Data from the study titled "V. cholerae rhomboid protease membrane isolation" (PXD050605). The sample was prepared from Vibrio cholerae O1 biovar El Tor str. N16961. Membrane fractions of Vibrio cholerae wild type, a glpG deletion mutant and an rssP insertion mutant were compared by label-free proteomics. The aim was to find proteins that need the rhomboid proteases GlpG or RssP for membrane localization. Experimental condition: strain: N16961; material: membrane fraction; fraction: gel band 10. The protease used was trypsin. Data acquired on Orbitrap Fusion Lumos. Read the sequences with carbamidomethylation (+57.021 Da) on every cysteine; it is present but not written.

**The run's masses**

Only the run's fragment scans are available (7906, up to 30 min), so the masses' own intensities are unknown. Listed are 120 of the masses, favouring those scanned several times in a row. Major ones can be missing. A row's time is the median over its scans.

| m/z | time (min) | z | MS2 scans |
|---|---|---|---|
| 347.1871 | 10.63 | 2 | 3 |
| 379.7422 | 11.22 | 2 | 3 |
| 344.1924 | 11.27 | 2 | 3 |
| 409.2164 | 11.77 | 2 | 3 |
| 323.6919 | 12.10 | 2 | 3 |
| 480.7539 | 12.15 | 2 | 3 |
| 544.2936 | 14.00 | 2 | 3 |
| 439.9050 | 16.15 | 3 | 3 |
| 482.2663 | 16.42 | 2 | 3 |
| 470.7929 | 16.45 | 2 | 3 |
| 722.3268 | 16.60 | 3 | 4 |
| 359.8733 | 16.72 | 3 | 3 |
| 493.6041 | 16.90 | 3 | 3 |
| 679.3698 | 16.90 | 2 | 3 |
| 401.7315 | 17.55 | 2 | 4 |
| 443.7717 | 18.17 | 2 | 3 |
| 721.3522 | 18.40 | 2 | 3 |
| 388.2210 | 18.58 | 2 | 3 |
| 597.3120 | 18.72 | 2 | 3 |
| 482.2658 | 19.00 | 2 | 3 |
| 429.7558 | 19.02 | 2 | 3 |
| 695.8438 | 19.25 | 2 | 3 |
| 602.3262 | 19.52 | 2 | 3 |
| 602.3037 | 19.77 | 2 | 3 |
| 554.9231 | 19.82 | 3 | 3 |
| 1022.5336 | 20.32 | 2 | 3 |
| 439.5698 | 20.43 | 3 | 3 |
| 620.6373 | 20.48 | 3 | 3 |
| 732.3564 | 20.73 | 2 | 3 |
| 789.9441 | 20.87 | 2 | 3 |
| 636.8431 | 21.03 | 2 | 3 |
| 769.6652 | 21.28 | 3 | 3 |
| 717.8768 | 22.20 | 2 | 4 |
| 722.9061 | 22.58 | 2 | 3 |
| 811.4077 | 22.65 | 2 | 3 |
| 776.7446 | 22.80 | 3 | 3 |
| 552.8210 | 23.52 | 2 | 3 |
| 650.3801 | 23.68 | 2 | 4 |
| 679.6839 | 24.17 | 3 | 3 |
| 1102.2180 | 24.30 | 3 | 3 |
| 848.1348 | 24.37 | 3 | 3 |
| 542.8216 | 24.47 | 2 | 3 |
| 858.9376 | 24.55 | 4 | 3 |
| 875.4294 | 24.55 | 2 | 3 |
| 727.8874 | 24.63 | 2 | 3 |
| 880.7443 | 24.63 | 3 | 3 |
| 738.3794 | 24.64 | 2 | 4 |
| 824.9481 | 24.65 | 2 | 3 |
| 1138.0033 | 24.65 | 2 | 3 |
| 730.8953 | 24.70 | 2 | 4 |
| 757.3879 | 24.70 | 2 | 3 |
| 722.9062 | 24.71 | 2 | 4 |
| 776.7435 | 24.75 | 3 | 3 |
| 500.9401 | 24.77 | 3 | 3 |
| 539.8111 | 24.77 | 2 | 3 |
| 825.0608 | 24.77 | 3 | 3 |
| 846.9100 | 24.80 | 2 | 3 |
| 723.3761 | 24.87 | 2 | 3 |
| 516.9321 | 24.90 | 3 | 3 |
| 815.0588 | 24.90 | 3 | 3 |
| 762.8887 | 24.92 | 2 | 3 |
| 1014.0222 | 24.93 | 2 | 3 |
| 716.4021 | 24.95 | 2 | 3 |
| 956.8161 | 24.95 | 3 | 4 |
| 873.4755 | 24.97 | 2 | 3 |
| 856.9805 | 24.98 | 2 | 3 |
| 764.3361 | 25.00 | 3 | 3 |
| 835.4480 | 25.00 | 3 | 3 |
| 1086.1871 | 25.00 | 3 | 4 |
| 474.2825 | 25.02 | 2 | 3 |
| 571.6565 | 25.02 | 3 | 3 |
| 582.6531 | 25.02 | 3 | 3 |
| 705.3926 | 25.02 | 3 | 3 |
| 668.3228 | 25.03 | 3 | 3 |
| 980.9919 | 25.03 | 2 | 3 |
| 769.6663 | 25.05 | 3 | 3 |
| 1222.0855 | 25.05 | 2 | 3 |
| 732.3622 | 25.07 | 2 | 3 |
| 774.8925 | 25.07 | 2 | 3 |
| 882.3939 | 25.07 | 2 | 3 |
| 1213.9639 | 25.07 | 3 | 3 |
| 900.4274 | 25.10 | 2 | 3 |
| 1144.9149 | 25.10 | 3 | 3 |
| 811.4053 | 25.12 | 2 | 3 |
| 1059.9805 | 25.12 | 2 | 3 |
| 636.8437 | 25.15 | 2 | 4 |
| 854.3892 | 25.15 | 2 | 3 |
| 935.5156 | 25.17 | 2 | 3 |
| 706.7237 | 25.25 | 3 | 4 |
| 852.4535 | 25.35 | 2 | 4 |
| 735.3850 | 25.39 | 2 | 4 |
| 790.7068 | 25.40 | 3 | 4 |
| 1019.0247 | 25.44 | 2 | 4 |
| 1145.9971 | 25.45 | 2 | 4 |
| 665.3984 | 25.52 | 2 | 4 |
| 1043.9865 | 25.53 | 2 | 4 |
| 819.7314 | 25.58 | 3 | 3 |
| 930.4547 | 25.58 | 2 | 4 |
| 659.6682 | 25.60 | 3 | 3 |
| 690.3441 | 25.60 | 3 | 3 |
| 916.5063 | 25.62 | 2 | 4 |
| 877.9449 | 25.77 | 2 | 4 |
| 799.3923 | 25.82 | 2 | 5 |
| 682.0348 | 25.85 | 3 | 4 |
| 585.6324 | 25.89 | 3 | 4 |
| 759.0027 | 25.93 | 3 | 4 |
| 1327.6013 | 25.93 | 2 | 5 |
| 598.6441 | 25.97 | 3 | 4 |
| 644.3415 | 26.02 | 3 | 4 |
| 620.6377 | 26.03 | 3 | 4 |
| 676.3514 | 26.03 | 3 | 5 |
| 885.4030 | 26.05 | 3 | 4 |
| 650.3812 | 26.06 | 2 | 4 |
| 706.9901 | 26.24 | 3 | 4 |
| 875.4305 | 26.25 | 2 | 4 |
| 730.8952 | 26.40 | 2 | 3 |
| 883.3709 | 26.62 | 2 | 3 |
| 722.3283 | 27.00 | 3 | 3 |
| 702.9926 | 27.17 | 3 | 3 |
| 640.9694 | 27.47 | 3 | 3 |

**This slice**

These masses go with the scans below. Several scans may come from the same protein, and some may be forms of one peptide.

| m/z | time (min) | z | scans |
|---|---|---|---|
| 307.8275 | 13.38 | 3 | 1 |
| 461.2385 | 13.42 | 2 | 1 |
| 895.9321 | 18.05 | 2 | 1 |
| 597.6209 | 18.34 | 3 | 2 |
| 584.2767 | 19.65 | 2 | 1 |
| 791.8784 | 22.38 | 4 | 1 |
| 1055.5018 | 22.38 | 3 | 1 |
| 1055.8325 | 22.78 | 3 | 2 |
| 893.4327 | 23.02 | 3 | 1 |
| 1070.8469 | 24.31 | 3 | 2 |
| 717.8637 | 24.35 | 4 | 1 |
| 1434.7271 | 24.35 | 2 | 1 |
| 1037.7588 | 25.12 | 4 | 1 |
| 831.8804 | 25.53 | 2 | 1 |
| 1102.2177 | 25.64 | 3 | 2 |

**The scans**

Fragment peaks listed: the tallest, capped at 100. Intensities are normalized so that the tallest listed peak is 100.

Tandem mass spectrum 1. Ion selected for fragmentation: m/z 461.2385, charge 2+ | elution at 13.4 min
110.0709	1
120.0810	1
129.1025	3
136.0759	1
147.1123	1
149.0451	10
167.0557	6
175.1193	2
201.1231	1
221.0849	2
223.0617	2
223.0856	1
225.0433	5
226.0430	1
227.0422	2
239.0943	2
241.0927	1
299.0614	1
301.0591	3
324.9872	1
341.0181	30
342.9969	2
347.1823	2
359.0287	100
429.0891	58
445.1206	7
Plausible peptides: {"DLPHHFR": "45%", "something unlisted": "55%"}
Peaks accounted for: 175.12 (y1) | 347.18 (y5^2+) | 201.12 (a2) | 120.08 (immonium F) | 110.07 (immonium H)

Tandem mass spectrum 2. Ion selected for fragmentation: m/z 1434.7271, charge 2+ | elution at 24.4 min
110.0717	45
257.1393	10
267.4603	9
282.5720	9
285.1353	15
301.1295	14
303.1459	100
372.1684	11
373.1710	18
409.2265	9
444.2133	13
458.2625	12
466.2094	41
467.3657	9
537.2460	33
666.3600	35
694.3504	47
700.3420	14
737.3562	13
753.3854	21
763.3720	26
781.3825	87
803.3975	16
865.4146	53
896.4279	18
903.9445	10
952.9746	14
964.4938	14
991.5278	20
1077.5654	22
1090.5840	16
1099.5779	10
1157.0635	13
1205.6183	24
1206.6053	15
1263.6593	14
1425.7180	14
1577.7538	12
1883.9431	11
Plausible peptides: {"LGSDIAHSPIVDSANQWLVGATVAYHF": "90%"}
Peaks accounted for: 303.15 (y2) | 781.38 (b8) | 865.41 (y8) | 694.35 (b7) | 110.07 (immonium H) | 466.21 (y3) | 666.36 (a7) | 537.25 (y4) | 763.37 (b8-H2O) | 1205.62 (b12) | 1077.57 (y10) | 753.39 (y13^2+) | 991.53 (b10) | 896.43 (b17^2+) | 373.17 (b4) | 803.40 (b16^2+) | 1090.58 (b11) | 285.14 (y2-H2O) | 1263.66 (y11) | 964.49 (y9) | 1425.72 (prec-H2O^2+) | 301.13 (int(YH)) | 952.97 (b18^2+) | 737.36 (y6) | 372.17 (int(AYH))

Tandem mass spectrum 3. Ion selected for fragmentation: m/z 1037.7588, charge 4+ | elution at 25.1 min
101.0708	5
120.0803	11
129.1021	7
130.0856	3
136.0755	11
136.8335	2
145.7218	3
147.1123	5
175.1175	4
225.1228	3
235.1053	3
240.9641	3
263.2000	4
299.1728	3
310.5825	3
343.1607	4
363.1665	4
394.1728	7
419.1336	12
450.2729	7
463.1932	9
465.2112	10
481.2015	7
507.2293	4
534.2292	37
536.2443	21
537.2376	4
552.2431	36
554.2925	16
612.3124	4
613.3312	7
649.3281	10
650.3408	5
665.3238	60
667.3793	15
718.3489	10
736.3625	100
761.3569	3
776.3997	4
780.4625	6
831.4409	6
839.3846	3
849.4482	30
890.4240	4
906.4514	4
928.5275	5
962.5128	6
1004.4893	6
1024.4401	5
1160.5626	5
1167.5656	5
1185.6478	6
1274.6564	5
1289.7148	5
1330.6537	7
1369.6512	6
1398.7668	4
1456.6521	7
Plausible peptides: {"TGVNYFHIIDLGVADLVPFAGISYQSSDYNNYYFGVK picked at isotope +1": "80%", "TGVN[Deamidated]YFHIIDLGVADLVPFAGISYQSSDYNNYYFGVK": "5%"}
Peaks accounted for (best match): 136.08 (immonium Y) | 120.08 (immonium F) | 129.10 (y1-H2O) | 1456.65 (y12) | 613.33 (y5) | 1330.65 (b12) | 450.27 (y4) | 1004.49 (y8) | 1160.56 (b10) | 101.07 (immonium Q) | 1167.57 (y9) | 147.11 (y1) | 890.42 (y7) | 776.40 (y6) | 130.09 (y1-NH3)

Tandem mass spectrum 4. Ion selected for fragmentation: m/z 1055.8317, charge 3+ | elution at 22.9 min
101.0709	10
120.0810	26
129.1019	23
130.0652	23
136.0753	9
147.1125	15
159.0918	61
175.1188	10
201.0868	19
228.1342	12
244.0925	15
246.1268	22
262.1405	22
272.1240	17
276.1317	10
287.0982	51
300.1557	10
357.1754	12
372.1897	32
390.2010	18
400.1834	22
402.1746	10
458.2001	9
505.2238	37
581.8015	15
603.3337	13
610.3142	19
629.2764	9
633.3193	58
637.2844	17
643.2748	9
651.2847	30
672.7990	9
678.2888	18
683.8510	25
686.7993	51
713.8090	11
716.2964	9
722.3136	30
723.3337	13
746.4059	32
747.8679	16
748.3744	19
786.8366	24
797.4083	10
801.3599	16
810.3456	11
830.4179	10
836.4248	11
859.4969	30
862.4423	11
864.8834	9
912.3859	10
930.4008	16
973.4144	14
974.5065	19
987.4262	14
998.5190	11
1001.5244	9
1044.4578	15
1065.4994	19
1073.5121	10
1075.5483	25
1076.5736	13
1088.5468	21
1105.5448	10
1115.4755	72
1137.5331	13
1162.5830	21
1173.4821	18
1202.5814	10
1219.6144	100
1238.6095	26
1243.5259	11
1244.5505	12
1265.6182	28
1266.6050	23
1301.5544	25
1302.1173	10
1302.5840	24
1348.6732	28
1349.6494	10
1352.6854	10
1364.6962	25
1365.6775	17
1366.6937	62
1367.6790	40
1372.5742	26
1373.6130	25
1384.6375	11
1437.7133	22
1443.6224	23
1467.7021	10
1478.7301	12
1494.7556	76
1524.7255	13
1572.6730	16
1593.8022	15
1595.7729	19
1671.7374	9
Plausible peptides: {"NGNIYTHEGEWAAEVGAFGSTDLLKDQDK": "99%"}
Peaks accounted for: 1219.61 (y11) | 1494.76 (y14) | 1115.48 (b10) | 1366.69 (y12) | 159.09 (immonium W) | 633.32 (y5) | 686.80 (b12^2+) | 505.22 (y4) | 372.19 (y3-H2O) | 746.41 (y6) | 722.31 (b13^2+) | 651.28 (b11^2+) | 859.50 (y7) | 1348.67 (y12-H2O) | 120.08 (immonium F) | 1372.57 (b12) | 1301.55 (b11) | 683.85 (y12^2+) | 1075.55 (y9) | 786.84 (b14^2+) | 129.10 (y1-H2O) | 1443.62 (b13) | 262.14 (y2) | 1437.71 (y13) | 1162.58 (y10) | 610.31 (y11^2+) | 748.37 (y14^2+ M+1) | 201.09 (int(AE)) | 974.51 (y8) | 390.20 (y3) | 678.29 (b12-NH3^2+) | 272.12 (int(AAE)) | 1572.67 (b14) | 747.87 (y14^2+) | 581.80 (y10^2+) | 244.09 (int(DQ)) | 1593.80 (y15) | 147.11 (y1) | 357.18 (int(AEVG)) | 228.13 (int(NI)) | 713.81 (b13-NH3^2+) | 1349.65 (y12-NH3) | 1202.58 (y11-NH3) | 101.07 (immonium Q) | 912.39 (b8-NH3) | 276.13 (int(GAF)) | 402.17 (int(YTH)) | 797.41 (y15^2+) | 300.16 (int(AEV)) | 136.08 (immonium Y) | 864.88 (b16^2+) | 1671.74 (b15) | 458.20 (int(EWAA))

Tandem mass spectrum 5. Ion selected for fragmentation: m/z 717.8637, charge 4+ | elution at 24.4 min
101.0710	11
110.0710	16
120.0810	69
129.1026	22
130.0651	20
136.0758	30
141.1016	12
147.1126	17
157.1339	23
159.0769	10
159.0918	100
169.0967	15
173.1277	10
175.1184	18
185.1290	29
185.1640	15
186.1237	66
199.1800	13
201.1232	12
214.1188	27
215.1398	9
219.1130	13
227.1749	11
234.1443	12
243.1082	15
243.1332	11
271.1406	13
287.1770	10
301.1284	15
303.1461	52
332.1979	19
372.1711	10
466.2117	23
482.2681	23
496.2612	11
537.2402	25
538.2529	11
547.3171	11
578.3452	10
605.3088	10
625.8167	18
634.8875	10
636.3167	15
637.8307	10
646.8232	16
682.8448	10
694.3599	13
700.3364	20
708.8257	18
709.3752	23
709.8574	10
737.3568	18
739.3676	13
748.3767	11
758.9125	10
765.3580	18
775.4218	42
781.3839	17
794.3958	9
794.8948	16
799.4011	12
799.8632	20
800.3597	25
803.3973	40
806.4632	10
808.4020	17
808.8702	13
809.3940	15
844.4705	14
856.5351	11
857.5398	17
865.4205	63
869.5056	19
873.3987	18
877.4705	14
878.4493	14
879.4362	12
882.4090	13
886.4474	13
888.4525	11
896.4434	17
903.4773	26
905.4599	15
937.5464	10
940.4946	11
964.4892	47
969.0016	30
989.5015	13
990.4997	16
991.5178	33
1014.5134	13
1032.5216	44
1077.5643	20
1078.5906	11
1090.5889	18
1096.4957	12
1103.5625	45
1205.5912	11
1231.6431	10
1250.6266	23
The same neutral mass as scan 2, in a different charge state and at about the same time. Recurring here: scan 2's b17^2+, y2, y3, y4, y6, y8, y9 and y10.
Plausible peptides: {"LGSDIAHSPIVDSANQWLVGATVAYHF": "99%"}
Peaks accounted for: 159.09 (immonium W) | 120.08 (immonium F) | 865.42 (y8) | 303.15 (y2) | 964.49 (y9) | 803.40 (b16^2+) | 991.52 (b10) | 136.08 (immonium Y) | 537.24 (y4) | 466.21 (y3) | 1077.56 (y10) | 1090.59 (b11) | 737.36 (y6) | 896.44 (b17^2+) | 781.38 (b8) | 808.40 (y7) | 794.89 (b16-NH3^2+) | 646.82 (b13^2+) | 110.07 (immonium H) | 636.32 (y5) | 878.45 (b9) | 694.36 (b7) | 739.37 (b15^2+) | 496.26 (b10^2+) | 101.07 (immonium Q) | 637.83 (b13-H2O^2+) | 794.40 (b16-H2O^2+)
Probably mixed in: LAFAEQGIEELSK, 2+, precursor 717.88. Ions: 147.11 (y1) | 185.13 (b2) | 234.14 (y2) | 332.20 (b3) | 775.42 (y7) | 903.48 (y8) | 1032.52 (y9) | 1103.56 (y10) | 1250.63 (y11)

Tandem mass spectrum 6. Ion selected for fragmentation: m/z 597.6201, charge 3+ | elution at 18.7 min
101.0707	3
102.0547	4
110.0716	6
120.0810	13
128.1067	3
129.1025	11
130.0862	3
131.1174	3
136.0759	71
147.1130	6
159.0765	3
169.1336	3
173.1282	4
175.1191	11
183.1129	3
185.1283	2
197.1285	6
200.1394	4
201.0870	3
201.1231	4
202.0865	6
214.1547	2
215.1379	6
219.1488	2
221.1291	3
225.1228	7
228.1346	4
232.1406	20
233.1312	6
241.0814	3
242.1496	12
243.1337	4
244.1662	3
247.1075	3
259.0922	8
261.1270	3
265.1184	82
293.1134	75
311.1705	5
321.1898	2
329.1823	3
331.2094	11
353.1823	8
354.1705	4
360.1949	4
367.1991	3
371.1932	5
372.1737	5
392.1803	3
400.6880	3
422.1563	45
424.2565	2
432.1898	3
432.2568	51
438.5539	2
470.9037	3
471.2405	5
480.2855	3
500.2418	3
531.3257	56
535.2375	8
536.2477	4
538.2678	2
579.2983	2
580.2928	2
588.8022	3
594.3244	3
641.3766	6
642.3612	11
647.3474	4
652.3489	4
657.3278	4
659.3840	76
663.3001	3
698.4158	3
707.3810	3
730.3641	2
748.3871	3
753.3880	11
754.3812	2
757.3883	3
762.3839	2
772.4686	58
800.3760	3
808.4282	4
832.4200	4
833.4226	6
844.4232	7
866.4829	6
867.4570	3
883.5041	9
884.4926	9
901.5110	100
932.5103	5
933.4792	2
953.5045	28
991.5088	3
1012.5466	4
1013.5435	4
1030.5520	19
Plausible peptides: {"KAYHAGGDFSYNLGYK": "90%"}
Peaks accounted for: 136.08 (immonium Y) | 120.08 (immonium F) | 129.10 (y1-H2O) | 844.42 (y7) | 110.07 (immonium H) | 147.11 (y1) | 200.14 (b2) | 757.39 (y6) | 367.20 (y3) | 392.18 (b8-NH3^2+) | 400.69 (b8^2+) | 800.38 (b8) | 594.32 (y5) | 183.11 (b2-NH3) | 480.29 (y4) | 130.09 (y1-NH3)
Probably mixed in: YEELQVTVGR, 2+, precursor 597.31. Ions: 175.12 (y1) | 232.14 (y2) | 293.11 (b2) | 331.21 (y3) | 422.16 (b3) | 432.26 (y4) | 531.33 (y5) | 535.24 (b4) | 659.38 (y6) | 663.30 (b5) | 772.47 (y7) | 901.51 (y8) | 1030.55 (y9)

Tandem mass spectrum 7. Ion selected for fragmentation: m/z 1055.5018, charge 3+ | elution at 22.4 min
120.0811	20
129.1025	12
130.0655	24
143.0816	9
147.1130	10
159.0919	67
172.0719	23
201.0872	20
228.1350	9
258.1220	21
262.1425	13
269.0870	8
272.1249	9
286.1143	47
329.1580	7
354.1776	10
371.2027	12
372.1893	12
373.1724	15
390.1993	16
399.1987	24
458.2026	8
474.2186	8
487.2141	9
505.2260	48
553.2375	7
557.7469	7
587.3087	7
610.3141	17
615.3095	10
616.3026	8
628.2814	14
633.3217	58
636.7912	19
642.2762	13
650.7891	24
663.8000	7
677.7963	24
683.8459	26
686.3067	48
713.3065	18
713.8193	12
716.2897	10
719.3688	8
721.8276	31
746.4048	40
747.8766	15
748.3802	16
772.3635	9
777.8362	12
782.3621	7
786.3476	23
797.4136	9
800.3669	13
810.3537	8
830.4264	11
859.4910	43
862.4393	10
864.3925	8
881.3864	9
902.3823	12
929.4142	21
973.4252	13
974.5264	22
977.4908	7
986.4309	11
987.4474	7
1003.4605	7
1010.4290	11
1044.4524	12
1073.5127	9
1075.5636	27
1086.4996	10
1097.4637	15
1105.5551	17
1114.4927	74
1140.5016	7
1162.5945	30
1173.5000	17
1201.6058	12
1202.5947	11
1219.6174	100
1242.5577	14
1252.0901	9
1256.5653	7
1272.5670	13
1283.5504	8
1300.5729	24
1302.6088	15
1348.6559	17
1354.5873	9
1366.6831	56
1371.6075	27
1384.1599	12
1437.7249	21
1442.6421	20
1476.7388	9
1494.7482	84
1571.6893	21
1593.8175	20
Plausible peptides: {"NGNIYTHEGQWAAEVGAFGSTDLLKDQDK": "98%"}
Peaks accounted for: 1219.62 (y11) | 1494.75 (y14) | 1114.49 (b10) | 159.09 (immonium W) | 633.32 (y5) | 1366.68 (y12) | 505.23 (y4) | 686.31 (b12^2+) | 286.11 (b3) | 859.49 (y7) | 746.40 (y6) | 721.83 (b13^2+) | 1162.59 (y10) | 1075.56 (y9) | 1371.61 (b12) | 683.85 (y12^2+) | 399.20 (b4) | 650.79 (b11^2+) | 1300.57 (b11) | 677.80 (b12-NH3^2+) | 172.07 (b2) | 786.35 (b14^2+) | 1571.69 (b14) | 929.41 (b8) | 258.12 (a3) | 1437.72 (y13) | 1442.64 (b13) | 120.08 (immonium F) | 201.09 (int(AE)) | 1593.82 (y15) | 713.31 (b13-NH3^2+) | 610.31 (y11^2+) | 748.38 (y14^2+ M+1) | 390.20 (y3) | 373.17 (y3-NH3) | 747.88 (y14^2+) | 1097.46 (b10-NH3) | 262.14 (y2) | 800.37 (b7) | 642.28 (b11-NH3^2+) | 1201.61 (y11-H2O) | 372.19 (y3-H2O) | 371.20 (a4) | 129.10 (y1-H2O) | 777.84 (b14-NH3^2+) | 1202.59 (y11-NH3) | 986.43 (b9) | 147.11 (y1) | 1086.50 (a10) | 615.31 (y5-H2O) | 1354.59 (b12-NH3) | 272.12 (int(AAE)) | 228.14 (int(NI)) | 797.41 (y15^2+) | 1476.74 (y14-H2O) | 487.21 (y4-H2O) | 143.08 (int(AA)) | 269.09 (b3-NH3) | 1283.55 (b11-NH3) | 458.20 (int(WAAE)) | 864.39 (b16^2+) | 719.37 (y13^2+) | 557.75 (b10^2+) | 782.36 (b7-H2O)

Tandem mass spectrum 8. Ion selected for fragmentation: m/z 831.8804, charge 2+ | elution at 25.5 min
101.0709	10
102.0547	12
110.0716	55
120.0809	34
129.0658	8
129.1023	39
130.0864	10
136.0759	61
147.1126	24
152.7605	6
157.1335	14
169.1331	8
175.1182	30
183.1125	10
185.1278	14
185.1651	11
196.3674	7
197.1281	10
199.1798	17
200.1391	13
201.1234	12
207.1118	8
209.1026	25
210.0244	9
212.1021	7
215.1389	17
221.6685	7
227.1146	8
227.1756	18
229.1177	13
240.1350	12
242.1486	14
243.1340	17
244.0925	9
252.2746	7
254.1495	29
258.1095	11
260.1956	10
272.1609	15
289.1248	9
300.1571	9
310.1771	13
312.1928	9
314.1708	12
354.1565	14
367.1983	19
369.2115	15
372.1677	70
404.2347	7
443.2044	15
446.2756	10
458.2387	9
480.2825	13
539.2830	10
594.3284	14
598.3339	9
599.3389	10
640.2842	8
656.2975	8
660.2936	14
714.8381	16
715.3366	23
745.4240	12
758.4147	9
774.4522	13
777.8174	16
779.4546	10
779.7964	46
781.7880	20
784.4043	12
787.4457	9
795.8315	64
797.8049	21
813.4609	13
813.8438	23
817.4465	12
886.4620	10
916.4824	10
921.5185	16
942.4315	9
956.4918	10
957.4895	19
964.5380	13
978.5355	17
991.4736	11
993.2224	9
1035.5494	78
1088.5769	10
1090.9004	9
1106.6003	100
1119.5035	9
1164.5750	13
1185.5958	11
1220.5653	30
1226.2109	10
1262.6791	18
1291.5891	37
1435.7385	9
Relative to scan 6, the neutral mass is about 128.09 Da lighter. Recurring here: scan 6's y1, y3, y4 and y5.
Plausible peptides: {"AYHAGGDFSYNLGYK": "99%"}
Peaks accounted for: 372.17 (b3) | 136.08 (immonium Y) | 110.07 (immonium H) | 129.10 (y1-H2O) | 1291.59 (y12) | 120.08 (immonium F) | 1220.57 (y11) | 147.11 (y1) | 715.34 (y13^2+ M+1) | 367.20 (y3) | 714.84 (y13^2+) | 443.20 (b4) | 594.33 (y5) | 354.16 (b3-H2O) | 480.28 (y4) | 310.18 (y2) | 991.47 (y8) | 130.09 (y1-NH3) | 640.28 (b12-NH3^2+) | 207.11 (a2)

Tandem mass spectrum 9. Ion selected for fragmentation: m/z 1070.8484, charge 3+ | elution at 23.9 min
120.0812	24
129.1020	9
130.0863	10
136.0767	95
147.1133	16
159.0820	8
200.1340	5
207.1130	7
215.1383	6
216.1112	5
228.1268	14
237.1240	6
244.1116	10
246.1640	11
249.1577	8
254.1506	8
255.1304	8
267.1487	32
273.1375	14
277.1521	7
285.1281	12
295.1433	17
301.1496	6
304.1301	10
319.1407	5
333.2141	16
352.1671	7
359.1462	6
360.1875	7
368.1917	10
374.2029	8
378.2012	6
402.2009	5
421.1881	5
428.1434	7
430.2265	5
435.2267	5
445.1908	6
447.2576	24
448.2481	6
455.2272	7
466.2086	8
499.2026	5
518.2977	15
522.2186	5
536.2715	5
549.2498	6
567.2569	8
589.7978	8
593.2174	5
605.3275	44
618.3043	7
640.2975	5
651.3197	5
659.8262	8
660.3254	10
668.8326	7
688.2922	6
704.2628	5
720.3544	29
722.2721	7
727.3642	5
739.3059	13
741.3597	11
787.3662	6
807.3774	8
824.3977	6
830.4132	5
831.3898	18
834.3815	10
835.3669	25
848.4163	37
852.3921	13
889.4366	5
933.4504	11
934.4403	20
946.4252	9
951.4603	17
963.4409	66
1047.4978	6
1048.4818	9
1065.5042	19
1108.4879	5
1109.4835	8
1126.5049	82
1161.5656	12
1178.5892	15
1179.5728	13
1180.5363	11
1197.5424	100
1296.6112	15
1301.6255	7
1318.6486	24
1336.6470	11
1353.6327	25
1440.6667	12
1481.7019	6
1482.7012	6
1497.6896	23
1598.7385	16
Plausible peptides: {"FFGNTGDIVNLGTYLTGSGVAYDQDSANSVK": "99%"}
Peaks accounted for: 1197.54 (y11) | 136.08 (immonium Y) | 1126.50 (y10) | 963.44 (y9) | 605.33 (y6) | 848.42 (y8) | 267.15 (a2) | 720.35 (y7) | 1353.63 (y13) | 835.37 (b8-NH3) | 1318.65 (b13-H2O) | 120.08 (immonium F) | 447.26 (y4) | 1497.69 (y15) | 934.44 (b9-NH3) | 1065.50 (b10) | 831.39 (y8-NH3) | 951.46 (b9) | 295.14 (b2) | 147.11 (y1) | 333.21 (y3) | 1598.74 (y16) | 1296.61 (y12) | 518.30 (y5) | 1178.59 (b11) | 739.31 (b7) | 852.39 (b8) | 1161.57 (b11-NH3) | 1440.67 (y14) | 1336.65 (b13) | 933.45 (b9-H2O) | 834.38 (b8-H2O) | 130.09 (y1-NH3) | 1048.48 (b10-NH3) | 129.10 (y1-H2O) | 466.21 (b4) | 567.26 (b5) | 1109.48 (y10-NH3) | 352.17 (b3) | 378.20 (int(TYL)) | 215.14 (int(LT)) | 1482.70 (b14-NH3) | 824.40 (a8) | 1481.70 (b14-H2O) | 549.25 (b5-H2O) | 1047.50 (b10-H2O) | 301.15 (int(NSV)) | 640.30 (y12-NH3^2+) | 430.23 (y4-NH3) | 435.23 (int(LGTY)) | 1108.49 (y10-H2O) | 319.14 (int(FGN))

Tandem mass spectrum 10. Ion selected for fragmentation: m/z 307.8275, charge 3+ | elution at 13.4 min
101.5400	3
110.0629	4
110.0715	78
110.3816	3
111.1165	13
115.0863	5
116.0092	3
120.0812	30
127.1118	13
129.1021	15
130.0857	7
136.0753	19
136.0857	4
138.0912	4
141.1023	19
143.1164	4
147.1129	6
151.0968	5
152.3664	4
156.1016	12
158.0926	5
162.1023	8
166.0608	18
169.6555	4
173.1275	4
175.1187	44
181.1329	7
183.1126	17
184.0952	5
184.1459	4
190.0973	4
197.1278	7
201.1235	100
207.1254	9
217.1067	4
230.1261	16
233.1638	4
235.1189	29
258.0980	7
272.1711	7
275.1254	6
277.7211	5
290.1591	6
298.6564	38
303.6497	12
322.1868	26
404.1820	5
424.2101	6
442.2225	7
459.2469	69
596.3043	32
Plausible peptides: {"DLPHHFR": "70%", "something unlisted": "30%"}
Peaks accounted for: 201.12 (a2) | 110.07 (immonium H) | 459.25 (y3) | 175.12 (y1) | 298.66 (y4^2+) | 596.30 (y4) | 120.08 (immonium F) | 235.12 (int(PH)) | 322.19 (y2) | 230.13 (y3^2+) | 207.13 (int(PH-CO)) | 442.22 (y3-NH3) | 275.13 (int(HH)) | 158.09 (y1-NH3)

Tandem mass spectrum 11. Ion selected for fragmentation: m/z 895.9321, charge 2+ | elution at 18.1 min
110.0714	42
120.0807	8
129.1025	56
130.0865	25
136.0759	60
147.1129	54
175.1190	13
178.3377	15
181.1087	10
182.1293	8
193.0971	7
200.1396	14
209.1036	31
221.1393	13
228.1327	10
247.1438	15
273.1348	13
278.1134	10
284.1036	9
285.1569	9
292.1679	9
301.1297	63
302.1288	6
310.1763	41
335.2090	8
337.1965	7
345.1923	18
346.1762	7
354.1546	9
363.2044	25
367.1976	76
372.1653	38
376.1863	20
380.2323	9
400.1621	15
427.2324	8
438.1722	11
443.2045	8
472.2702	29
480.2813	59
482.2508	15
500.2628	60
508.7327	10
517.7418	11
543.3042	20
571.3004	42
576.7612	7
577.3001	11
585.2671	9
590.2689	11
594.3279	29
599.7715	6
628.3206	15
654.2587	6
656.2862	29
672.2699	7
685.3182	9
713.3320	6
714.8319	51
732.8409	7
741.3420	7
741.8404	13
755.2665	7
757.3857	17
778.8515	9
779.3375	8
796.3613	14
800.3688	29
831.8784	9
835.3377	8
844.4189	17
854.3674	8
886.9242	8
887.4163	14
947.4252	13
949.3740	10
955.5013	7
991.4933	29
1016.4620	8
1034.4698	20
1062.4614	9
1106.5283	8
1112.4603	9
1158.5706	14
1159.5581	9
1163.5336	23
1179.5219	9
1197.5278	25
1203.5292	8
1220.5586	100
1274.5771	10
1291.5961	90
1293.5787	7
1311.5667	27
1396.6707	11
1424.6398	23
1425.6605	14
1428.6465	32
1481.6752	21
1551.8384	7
Same neutral mass as scan 6, in a different charge state. Shared peaks include scan 6's b2, b8, y1, y3, y4, y5, y6 and y7.
Plausible peptides: {"KAYHAGGDFSYNLGYK": "99%"}
Peaks accounted for: 1220.56 (y11) | 1291.60 (y12) | 367.20 (y3) | 301.13 (int(YH)) | 136.08 (immonium Y) | 500.26 (b4) | 480.28 (y4) | 129.10 (y1-H2O) | 147.11 (y1) | 714.83 (y13^2+) | 110.07 (immonium H) | 571.30 (b5) | 310.18 (y2) | 372.17 (int(AYH)) | 1428.65 (y13) | 209.10 (int(HA)) | 656.29 (b12^2+) | 800.37 (b8) | 594.33 (y5) | 472.27 (a4) | 991.49 (y8) | 1311.57 (b12) | 130.09 (y1-NH3) | 363.20 (b3) | 1197.53 (b11) | 1163.53 (y10) | 1424.64 (b13) | 1481.68 (b14) | 1034.47 (b10) | 543.30 (a5) | 345.19 (b3-H2O) | 844.42 (y7) | 757.39 (y6) | 482.25 (b4-H2O) | 628.32 (b6) | 200.14 (b2) | 796.36 (y14^2+) | 887.42 (prec-NH3^2+) | 273.13 (int(YH-CO)) | 947.43 (b9) | 1396.67 (a13) | 590.27 (b11-H2O^2+) | 577.30 (y5-NH3) | 517.74 (b10^2+) | 278.11 (int(YN)) | 1274.58 (y12-NH3) | 228.13 (int(NL)) | 508.73 (b10-H2O^2+) | 181.11 (int(HA-CO)) | 1179.52 (b11-H2O) | 831.88 (y15^2+) | 285.16 (int(NLG)) | 292.17 (y2-H2O) | 1016.46 (b10-H2O) | 182.13 (b2-H2O) | 335.21 (a3) | 120.08 (immonium F) | 1106.53 (y9) | 1203.53 (y11-NH3) | 443.20 (int(AYHA)) | 886.92 (prec-H2O^2+) | 1293.58 (b12-H2O) | 732.84 (b14-NH3^2+) | 346.18 (b3-NH3) | 741.34 (b14^2+)

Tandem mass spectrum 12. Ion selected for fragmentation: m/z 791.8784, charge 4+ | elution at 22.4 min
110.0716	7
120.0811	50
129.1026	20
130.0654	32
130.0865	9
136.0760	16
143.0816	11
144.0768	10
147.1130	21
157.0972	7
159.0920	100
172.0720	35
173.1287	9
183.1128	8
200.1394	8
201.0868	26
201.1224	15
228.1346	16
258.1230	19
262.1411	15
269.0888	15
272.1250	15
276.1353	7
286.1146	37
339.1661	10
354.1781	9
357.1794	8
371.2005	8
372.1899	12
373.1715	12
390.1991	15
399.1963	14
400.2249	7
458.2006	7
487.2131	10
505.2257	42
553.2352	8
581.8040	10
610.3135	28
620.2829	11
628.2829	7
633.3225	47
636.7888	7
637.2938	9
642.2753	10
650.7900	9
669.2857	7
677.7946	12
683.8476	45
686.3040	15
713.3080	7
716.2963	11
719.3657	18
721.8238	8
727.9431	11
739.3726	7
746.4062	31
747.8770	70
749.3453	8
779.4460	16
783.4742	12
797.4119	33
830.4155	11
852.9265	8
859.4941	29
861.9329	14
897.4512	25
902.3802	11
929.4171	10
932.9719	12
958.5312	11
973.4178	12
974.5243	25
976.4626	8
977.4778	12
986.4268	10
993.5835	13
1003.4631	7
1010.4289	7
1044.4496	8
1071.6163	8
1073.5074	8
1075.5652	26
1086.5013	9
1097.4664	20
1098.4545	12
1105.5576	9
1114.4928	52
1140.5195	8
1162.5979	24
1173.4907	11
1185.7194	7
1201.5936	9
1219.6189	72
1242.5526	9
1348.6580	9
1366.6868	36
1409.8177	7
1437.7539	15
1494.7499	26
Same neutral mass as scan 7, in a different charge state and at about the same time. The peaks in common include that scan's y11, y11^2+, y12, y12^2+, y13^2+, y14, y14^2+ and y15^2+.
Plausible peptides: {"NGNIYTHEGQWAAEVGAFGSTDLLKDQDK": "99%"}
Peaks accounted for: 159.09 (immonium W) | 1219.62 (y11) | 747.88 (y14^2+) | 1114.49 (b10) | 120.08 (immonium F) | 633.32 (y5) | 683.85 (y12^2+) | 505.23 (y4) | 286.11 (b3) | 1366.69 (y12) | 172.07 (b2) | 797.41 (y15^2+) | 746.41 (y6) | 859.49 (y7) | 610.31 (y11^2+) | 201.09 (int(AE)) | 1494.75 (y14) | 1075.57 (y9) | 897.45 (y17^2+) | 974.52 (y8) | 1162.60 (y10) | 147.11 (y1) | 1097.47 (b10-NH3) | 129.10 (y1-H2O) | 258.12 (a3) | 719.37 (y13^2+) | 136.08 (immonium Y) | 228.13 (int(NI)) | 269.09 (b3-NH3) | 272.13 (int(AAE)) | 262.14 (y2) | 686.30 (b12^2+) | 390.20 (y3) | 399.20 (b4) | 861.93 (y16^2+) | 373.17 (y3-NH3) | 372.19 (y3-H2O) | 677.79 (b12-NH3^2+) | 932.97 (y18^2+) | 143.08 (int(AA)) | 144.08 (a2) | 986.43 (b9) | 581.80 (y10^2+) | 929.42 (b8) | 487.21 (y4-H2O) | 642.28 (b11-NH3^2+) | 650.79 (b11^2+) | 130.09 (y1-NH3) | 1086.50 (a10) | 852.93 (y16-H2O^2+) | 721.82 (b13^2+) | 357.18 (int(AEVG)) | 200.14 (int(NI-CO)) | 157.10 (int(VG)) | 458.20 (int(WAAE)) | 276.14 (int(GAF)) | 110.07 (immonium H) | 713.31 (b13-NH3^2+)

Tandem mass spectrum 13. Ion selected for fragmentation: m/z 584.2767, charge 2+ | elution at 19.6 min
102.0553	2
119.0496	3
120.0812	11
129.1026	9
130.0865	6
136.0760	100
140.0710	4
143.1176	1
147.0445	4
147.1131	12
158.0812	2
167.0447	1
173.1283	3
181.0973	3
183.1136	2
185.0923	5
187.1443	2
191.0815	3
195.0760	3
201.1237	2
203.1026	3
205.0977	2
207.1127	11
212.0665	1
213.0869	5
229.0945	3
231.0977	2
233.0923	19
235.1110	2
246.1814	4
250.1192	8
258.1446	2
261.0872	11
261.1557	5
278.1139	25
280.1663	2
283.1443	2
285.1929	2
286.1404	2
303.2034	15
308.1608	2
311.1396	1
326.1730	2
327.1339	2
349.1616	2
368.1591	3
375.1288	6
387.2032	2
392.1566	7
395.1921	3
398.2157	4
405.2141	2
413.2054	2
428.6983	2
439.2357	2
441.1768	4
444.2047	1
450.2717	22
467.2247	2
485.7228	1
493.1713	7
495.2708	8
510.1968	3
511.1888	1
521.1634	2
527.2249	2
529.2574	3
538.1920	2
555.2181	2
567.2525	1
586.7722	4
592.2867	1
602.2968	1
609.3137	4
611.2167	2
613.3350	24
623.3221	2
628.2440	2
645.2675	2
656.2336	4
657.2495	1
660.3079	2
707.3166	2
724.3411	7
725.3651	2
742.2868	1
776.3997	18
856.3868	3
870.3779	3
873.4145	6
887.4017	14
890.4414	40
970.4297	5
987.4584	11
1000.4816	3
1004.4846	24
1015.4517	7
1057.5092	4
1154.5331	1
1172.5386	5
Plausible peptides: {"YNNYYFGVK": "99%"}
Peaks accounted for: 136.08 (immonium Y) | 890.44 (y7) | 278.11 (b2) | 1004.48 (y8) | 613.34 (y5) | 450.27 (y4) | 776.40 (y6) | 303.20 (y3) | 147.11 (y1) | 261.09 (b2-NH3) | 987.46 (y8-NH3) | 120.08 (immonium F) | 129.10 (y1-H2O) | 250.12 (a2) | 392.16 (b3) | 130.09 (y1-NH3) | 873.41 (y7-NH3) | 375.13 (b3-NH3) | 441.18 (int(NYY)) | 246.18 (y2) | 368.16 (int(YFG)) | 229.09 (int(NN)) | 538.19 (b4-NH3) | 285.19 (y3-H2O) | 555.22 (b4) | 527.22 (a4) | 205.10 (int(FG)) | 327.13 (int(YY)) | 283.14 (int(YF-CO)) | 311.14 (int(YF))

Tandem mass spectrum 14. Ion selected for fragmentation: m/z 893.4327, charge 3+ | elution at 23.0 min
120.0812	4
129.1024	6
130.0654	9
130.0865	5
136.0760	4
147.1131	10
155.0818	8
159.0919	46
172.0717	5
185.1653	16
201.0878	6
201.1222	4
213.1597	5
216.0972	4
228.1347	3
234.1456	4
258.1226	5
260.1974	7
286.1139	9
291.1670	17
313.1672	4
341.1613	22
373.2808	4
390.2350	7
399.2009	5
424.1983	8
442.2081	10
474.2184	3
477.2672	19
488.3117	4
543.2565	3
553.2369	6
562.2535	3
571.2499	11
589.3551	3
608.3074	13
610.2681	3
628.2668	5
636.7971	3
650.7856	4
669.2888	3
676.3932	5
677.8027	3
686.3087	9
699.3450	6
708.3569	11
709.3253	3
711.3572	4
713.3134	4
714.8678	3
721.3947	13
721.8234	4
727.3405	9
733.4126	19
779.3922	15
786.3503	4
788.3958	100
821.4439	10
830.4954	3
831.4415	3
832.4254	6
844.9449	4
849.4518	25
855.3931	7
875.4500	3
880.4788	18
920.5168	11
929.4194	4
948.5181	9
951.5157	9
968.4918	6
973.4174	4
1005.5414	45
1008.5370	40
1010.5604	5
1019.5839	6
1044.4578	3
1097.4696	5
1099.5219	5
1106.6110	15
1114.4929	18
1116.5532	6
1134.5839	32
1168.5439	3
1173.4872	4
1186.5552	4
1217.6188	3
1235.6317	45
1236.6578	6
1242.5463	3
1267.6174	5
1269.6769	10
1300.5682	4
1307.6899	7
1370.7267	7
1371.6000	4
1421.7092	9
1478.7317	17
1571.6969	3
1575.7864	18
Compared with scan 7, this peptide measures about 486.21 Da lighter. Recurring here: scan 7's b11, b11^2+, b12, b12^2+, b13^2+, b14, b14^2+ and y1. Shifted by that mass: scan 7's y6 to 260.20 (y2 here), y7 to 373.28 (y3 here), y9 to 589.36 (y5 here), y10 to 676.39 (y6 here), y11 to 733.41 (y7 here).
Plausible peptides: {"NGNIYTHEGQWAAEVGAFGSTDLLK": "99%"}
Peaks accounted for: 159.09 (immonium W) | 1008.54 (y10) | 733.41 (y7) | 1114.49 (b10) | 880.48 (y8) | 147.11 (y1) | 286.11 (b3) | 951.52 (y9) | 686.31 (b12^2+) | 260.20 (y2) | 1307.69 (y13) | 855.39 (b16-H2O^2+) | 1236.66 (y12) | 129.10 (y1-H2O) | 130.09 (y1-NH3) | 172.07 (b2) | 399.20 (b4) | 258.12 (a3) | 676.39 (y6) | 1097.47 (b10-NH3) | 120.08 (immonium F) | 650.79 (b11^2+) | 929.42 (b8) | 1371.60 (b12) | 721.82 (b13^2+) | 373.28 (y3) | 713.31 (b13-NH3^2+) | 488.31 (y4) | 136.08 (immonium Y) | 1300.57 (b11) | 786.35 (b14^2+) | 677.80 (b12-NH3^2+) | 589.36 (y5) | 875.45 (y17^2+) | 228.13 (int(VGA)) | 1571.70 (b14) | 562.25 (b5)

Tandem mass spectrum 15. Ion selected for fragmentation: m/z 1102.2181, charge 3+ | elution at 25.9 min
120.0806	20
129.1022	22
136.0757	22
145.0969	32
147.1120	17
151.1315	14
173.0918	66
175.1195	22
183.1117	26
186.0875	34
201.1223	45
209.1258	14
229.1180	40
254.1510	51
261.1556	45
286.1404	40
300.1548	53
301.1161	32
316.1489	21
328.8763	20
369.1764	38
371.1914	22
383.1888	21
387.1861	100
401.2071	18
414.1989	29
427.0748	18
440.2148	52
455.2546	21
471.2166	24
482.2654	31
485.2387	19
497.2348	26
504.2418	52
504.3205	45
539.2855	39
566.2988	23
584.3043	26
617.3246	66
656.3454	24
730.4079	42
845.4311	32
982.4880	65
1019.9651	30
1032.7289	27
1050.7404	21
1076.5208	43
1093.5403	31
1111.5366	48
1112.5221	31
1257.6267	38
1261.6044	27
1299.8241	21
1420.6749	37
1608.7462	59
Plausible peptides: {"ATVDLGLNADIALGDGTVSTYFQHDILNENK": "90%"}
Peaks accounted for: 387.19 (b4) | 173.09 (b2) | 617.32 (y5) | 982.49 (y8) | 1608.75 (y13) | 300.15 (int(ADI)) | 504.24 (y4) | 254.15 (b3-H2O) | 1111.54 (y20^2+) | 201.12 (int(TV)) | 261.16 (y2) | 730.41 (y6) | 286.14 (int(DLG)) | 229.12 (int(DL)) | 539.29 (b6-H2O) | 369.18 (b4-H2O) | 1257.63 (y10) | 1420.67 (y11) | 186.09 (int(NA)) | 845.43 (y7) | 301.12 (int(NAD)) | 145.10 (a2) | 1093.54 (y9-NH3) | 482.27 (b5-H2O) | 414.20 (int(LNAD)) | 183.11 (int(TV-H2O)) | 471.22 (int(LNEN)) | 136.08 (immonium Y) | 371.19 (int(ADIA)) | 129.10 (y1-H2O) | 316.15 (int(TVD)) | 120.08 (immonium F) | 147.11 (y1)

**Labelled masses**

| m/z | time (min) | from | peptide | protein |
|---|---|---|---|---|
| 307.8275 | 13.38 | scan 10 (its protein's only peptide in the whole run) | DLPHHFR (uncertain) | Uncharacterized protein (Q9KM52), if the peptide is right (rests on one peptide) |
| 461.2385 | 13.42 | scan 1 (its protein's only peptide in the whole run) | DLPHHFR (only a guess) | Uncharacterized protein (Q9KM52), if the peptide is right (rests on one peptide) |
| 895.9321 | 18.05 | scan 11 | KAYHAGGDFSYNLGYK | ompV |
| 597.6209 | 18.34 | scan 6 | KAYHAGGDFSYNLGYK | ompV |
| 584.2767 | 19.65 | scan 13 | YNNYYFGVK | ompV |
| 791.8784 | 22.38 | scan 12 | NGNIYTHEGQWAAEVGAFGSTDLLKDQDK | ompV |
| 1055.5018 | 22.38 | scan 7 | NGNIYTHEGQWAAEVGAFGSTDLLKDQDK | ompV |
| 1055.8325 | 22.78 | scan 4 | NGNIYTHEGEWAAEVGAFGSTDLLKDQDK | ompV (or a close relative) |
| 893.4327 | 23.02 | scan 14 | NGNIYTHEGQWAAEVGAFGSTDLLK | ompV |
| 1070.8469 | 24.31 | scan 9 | FFGNTGDIVNLGTYLTGSGVAYDQDSANSVK | ompV |
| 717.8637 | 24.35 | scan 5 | LGSDIAHSPIVDSANQWLVGATVAYHF | ompV |
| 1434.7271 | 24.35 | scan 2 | LGSDIAHSPIVDSANQWLVGATVAYHF | ompV |
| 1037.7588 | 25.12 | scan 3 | TGVNYFHIIDLGVADLVPFAGISYQSSDYNNYYFGVK picked at isotope +1 (uncertain) | ompV |
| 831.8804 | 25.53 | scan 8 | AYHAGGDFSYNLGYK | ompV |
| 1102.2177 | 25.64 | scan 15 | ATVDLGLNADIALGDGTVSTYFQHDILNENK | ompV |

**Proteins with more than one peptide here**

- Scans 2, 3, 4, 5, 6, 7, 8, 9, 11, 12, 13, 14 and 15: 10 peptides of Outer membrane protein OmpV (ompV, P06111). These scans cover residues 26-54, 80-110, 117-147, 151-187, 196-211 and 231-257 of its 257 residues. 1 of the peptides could also come from a close relative.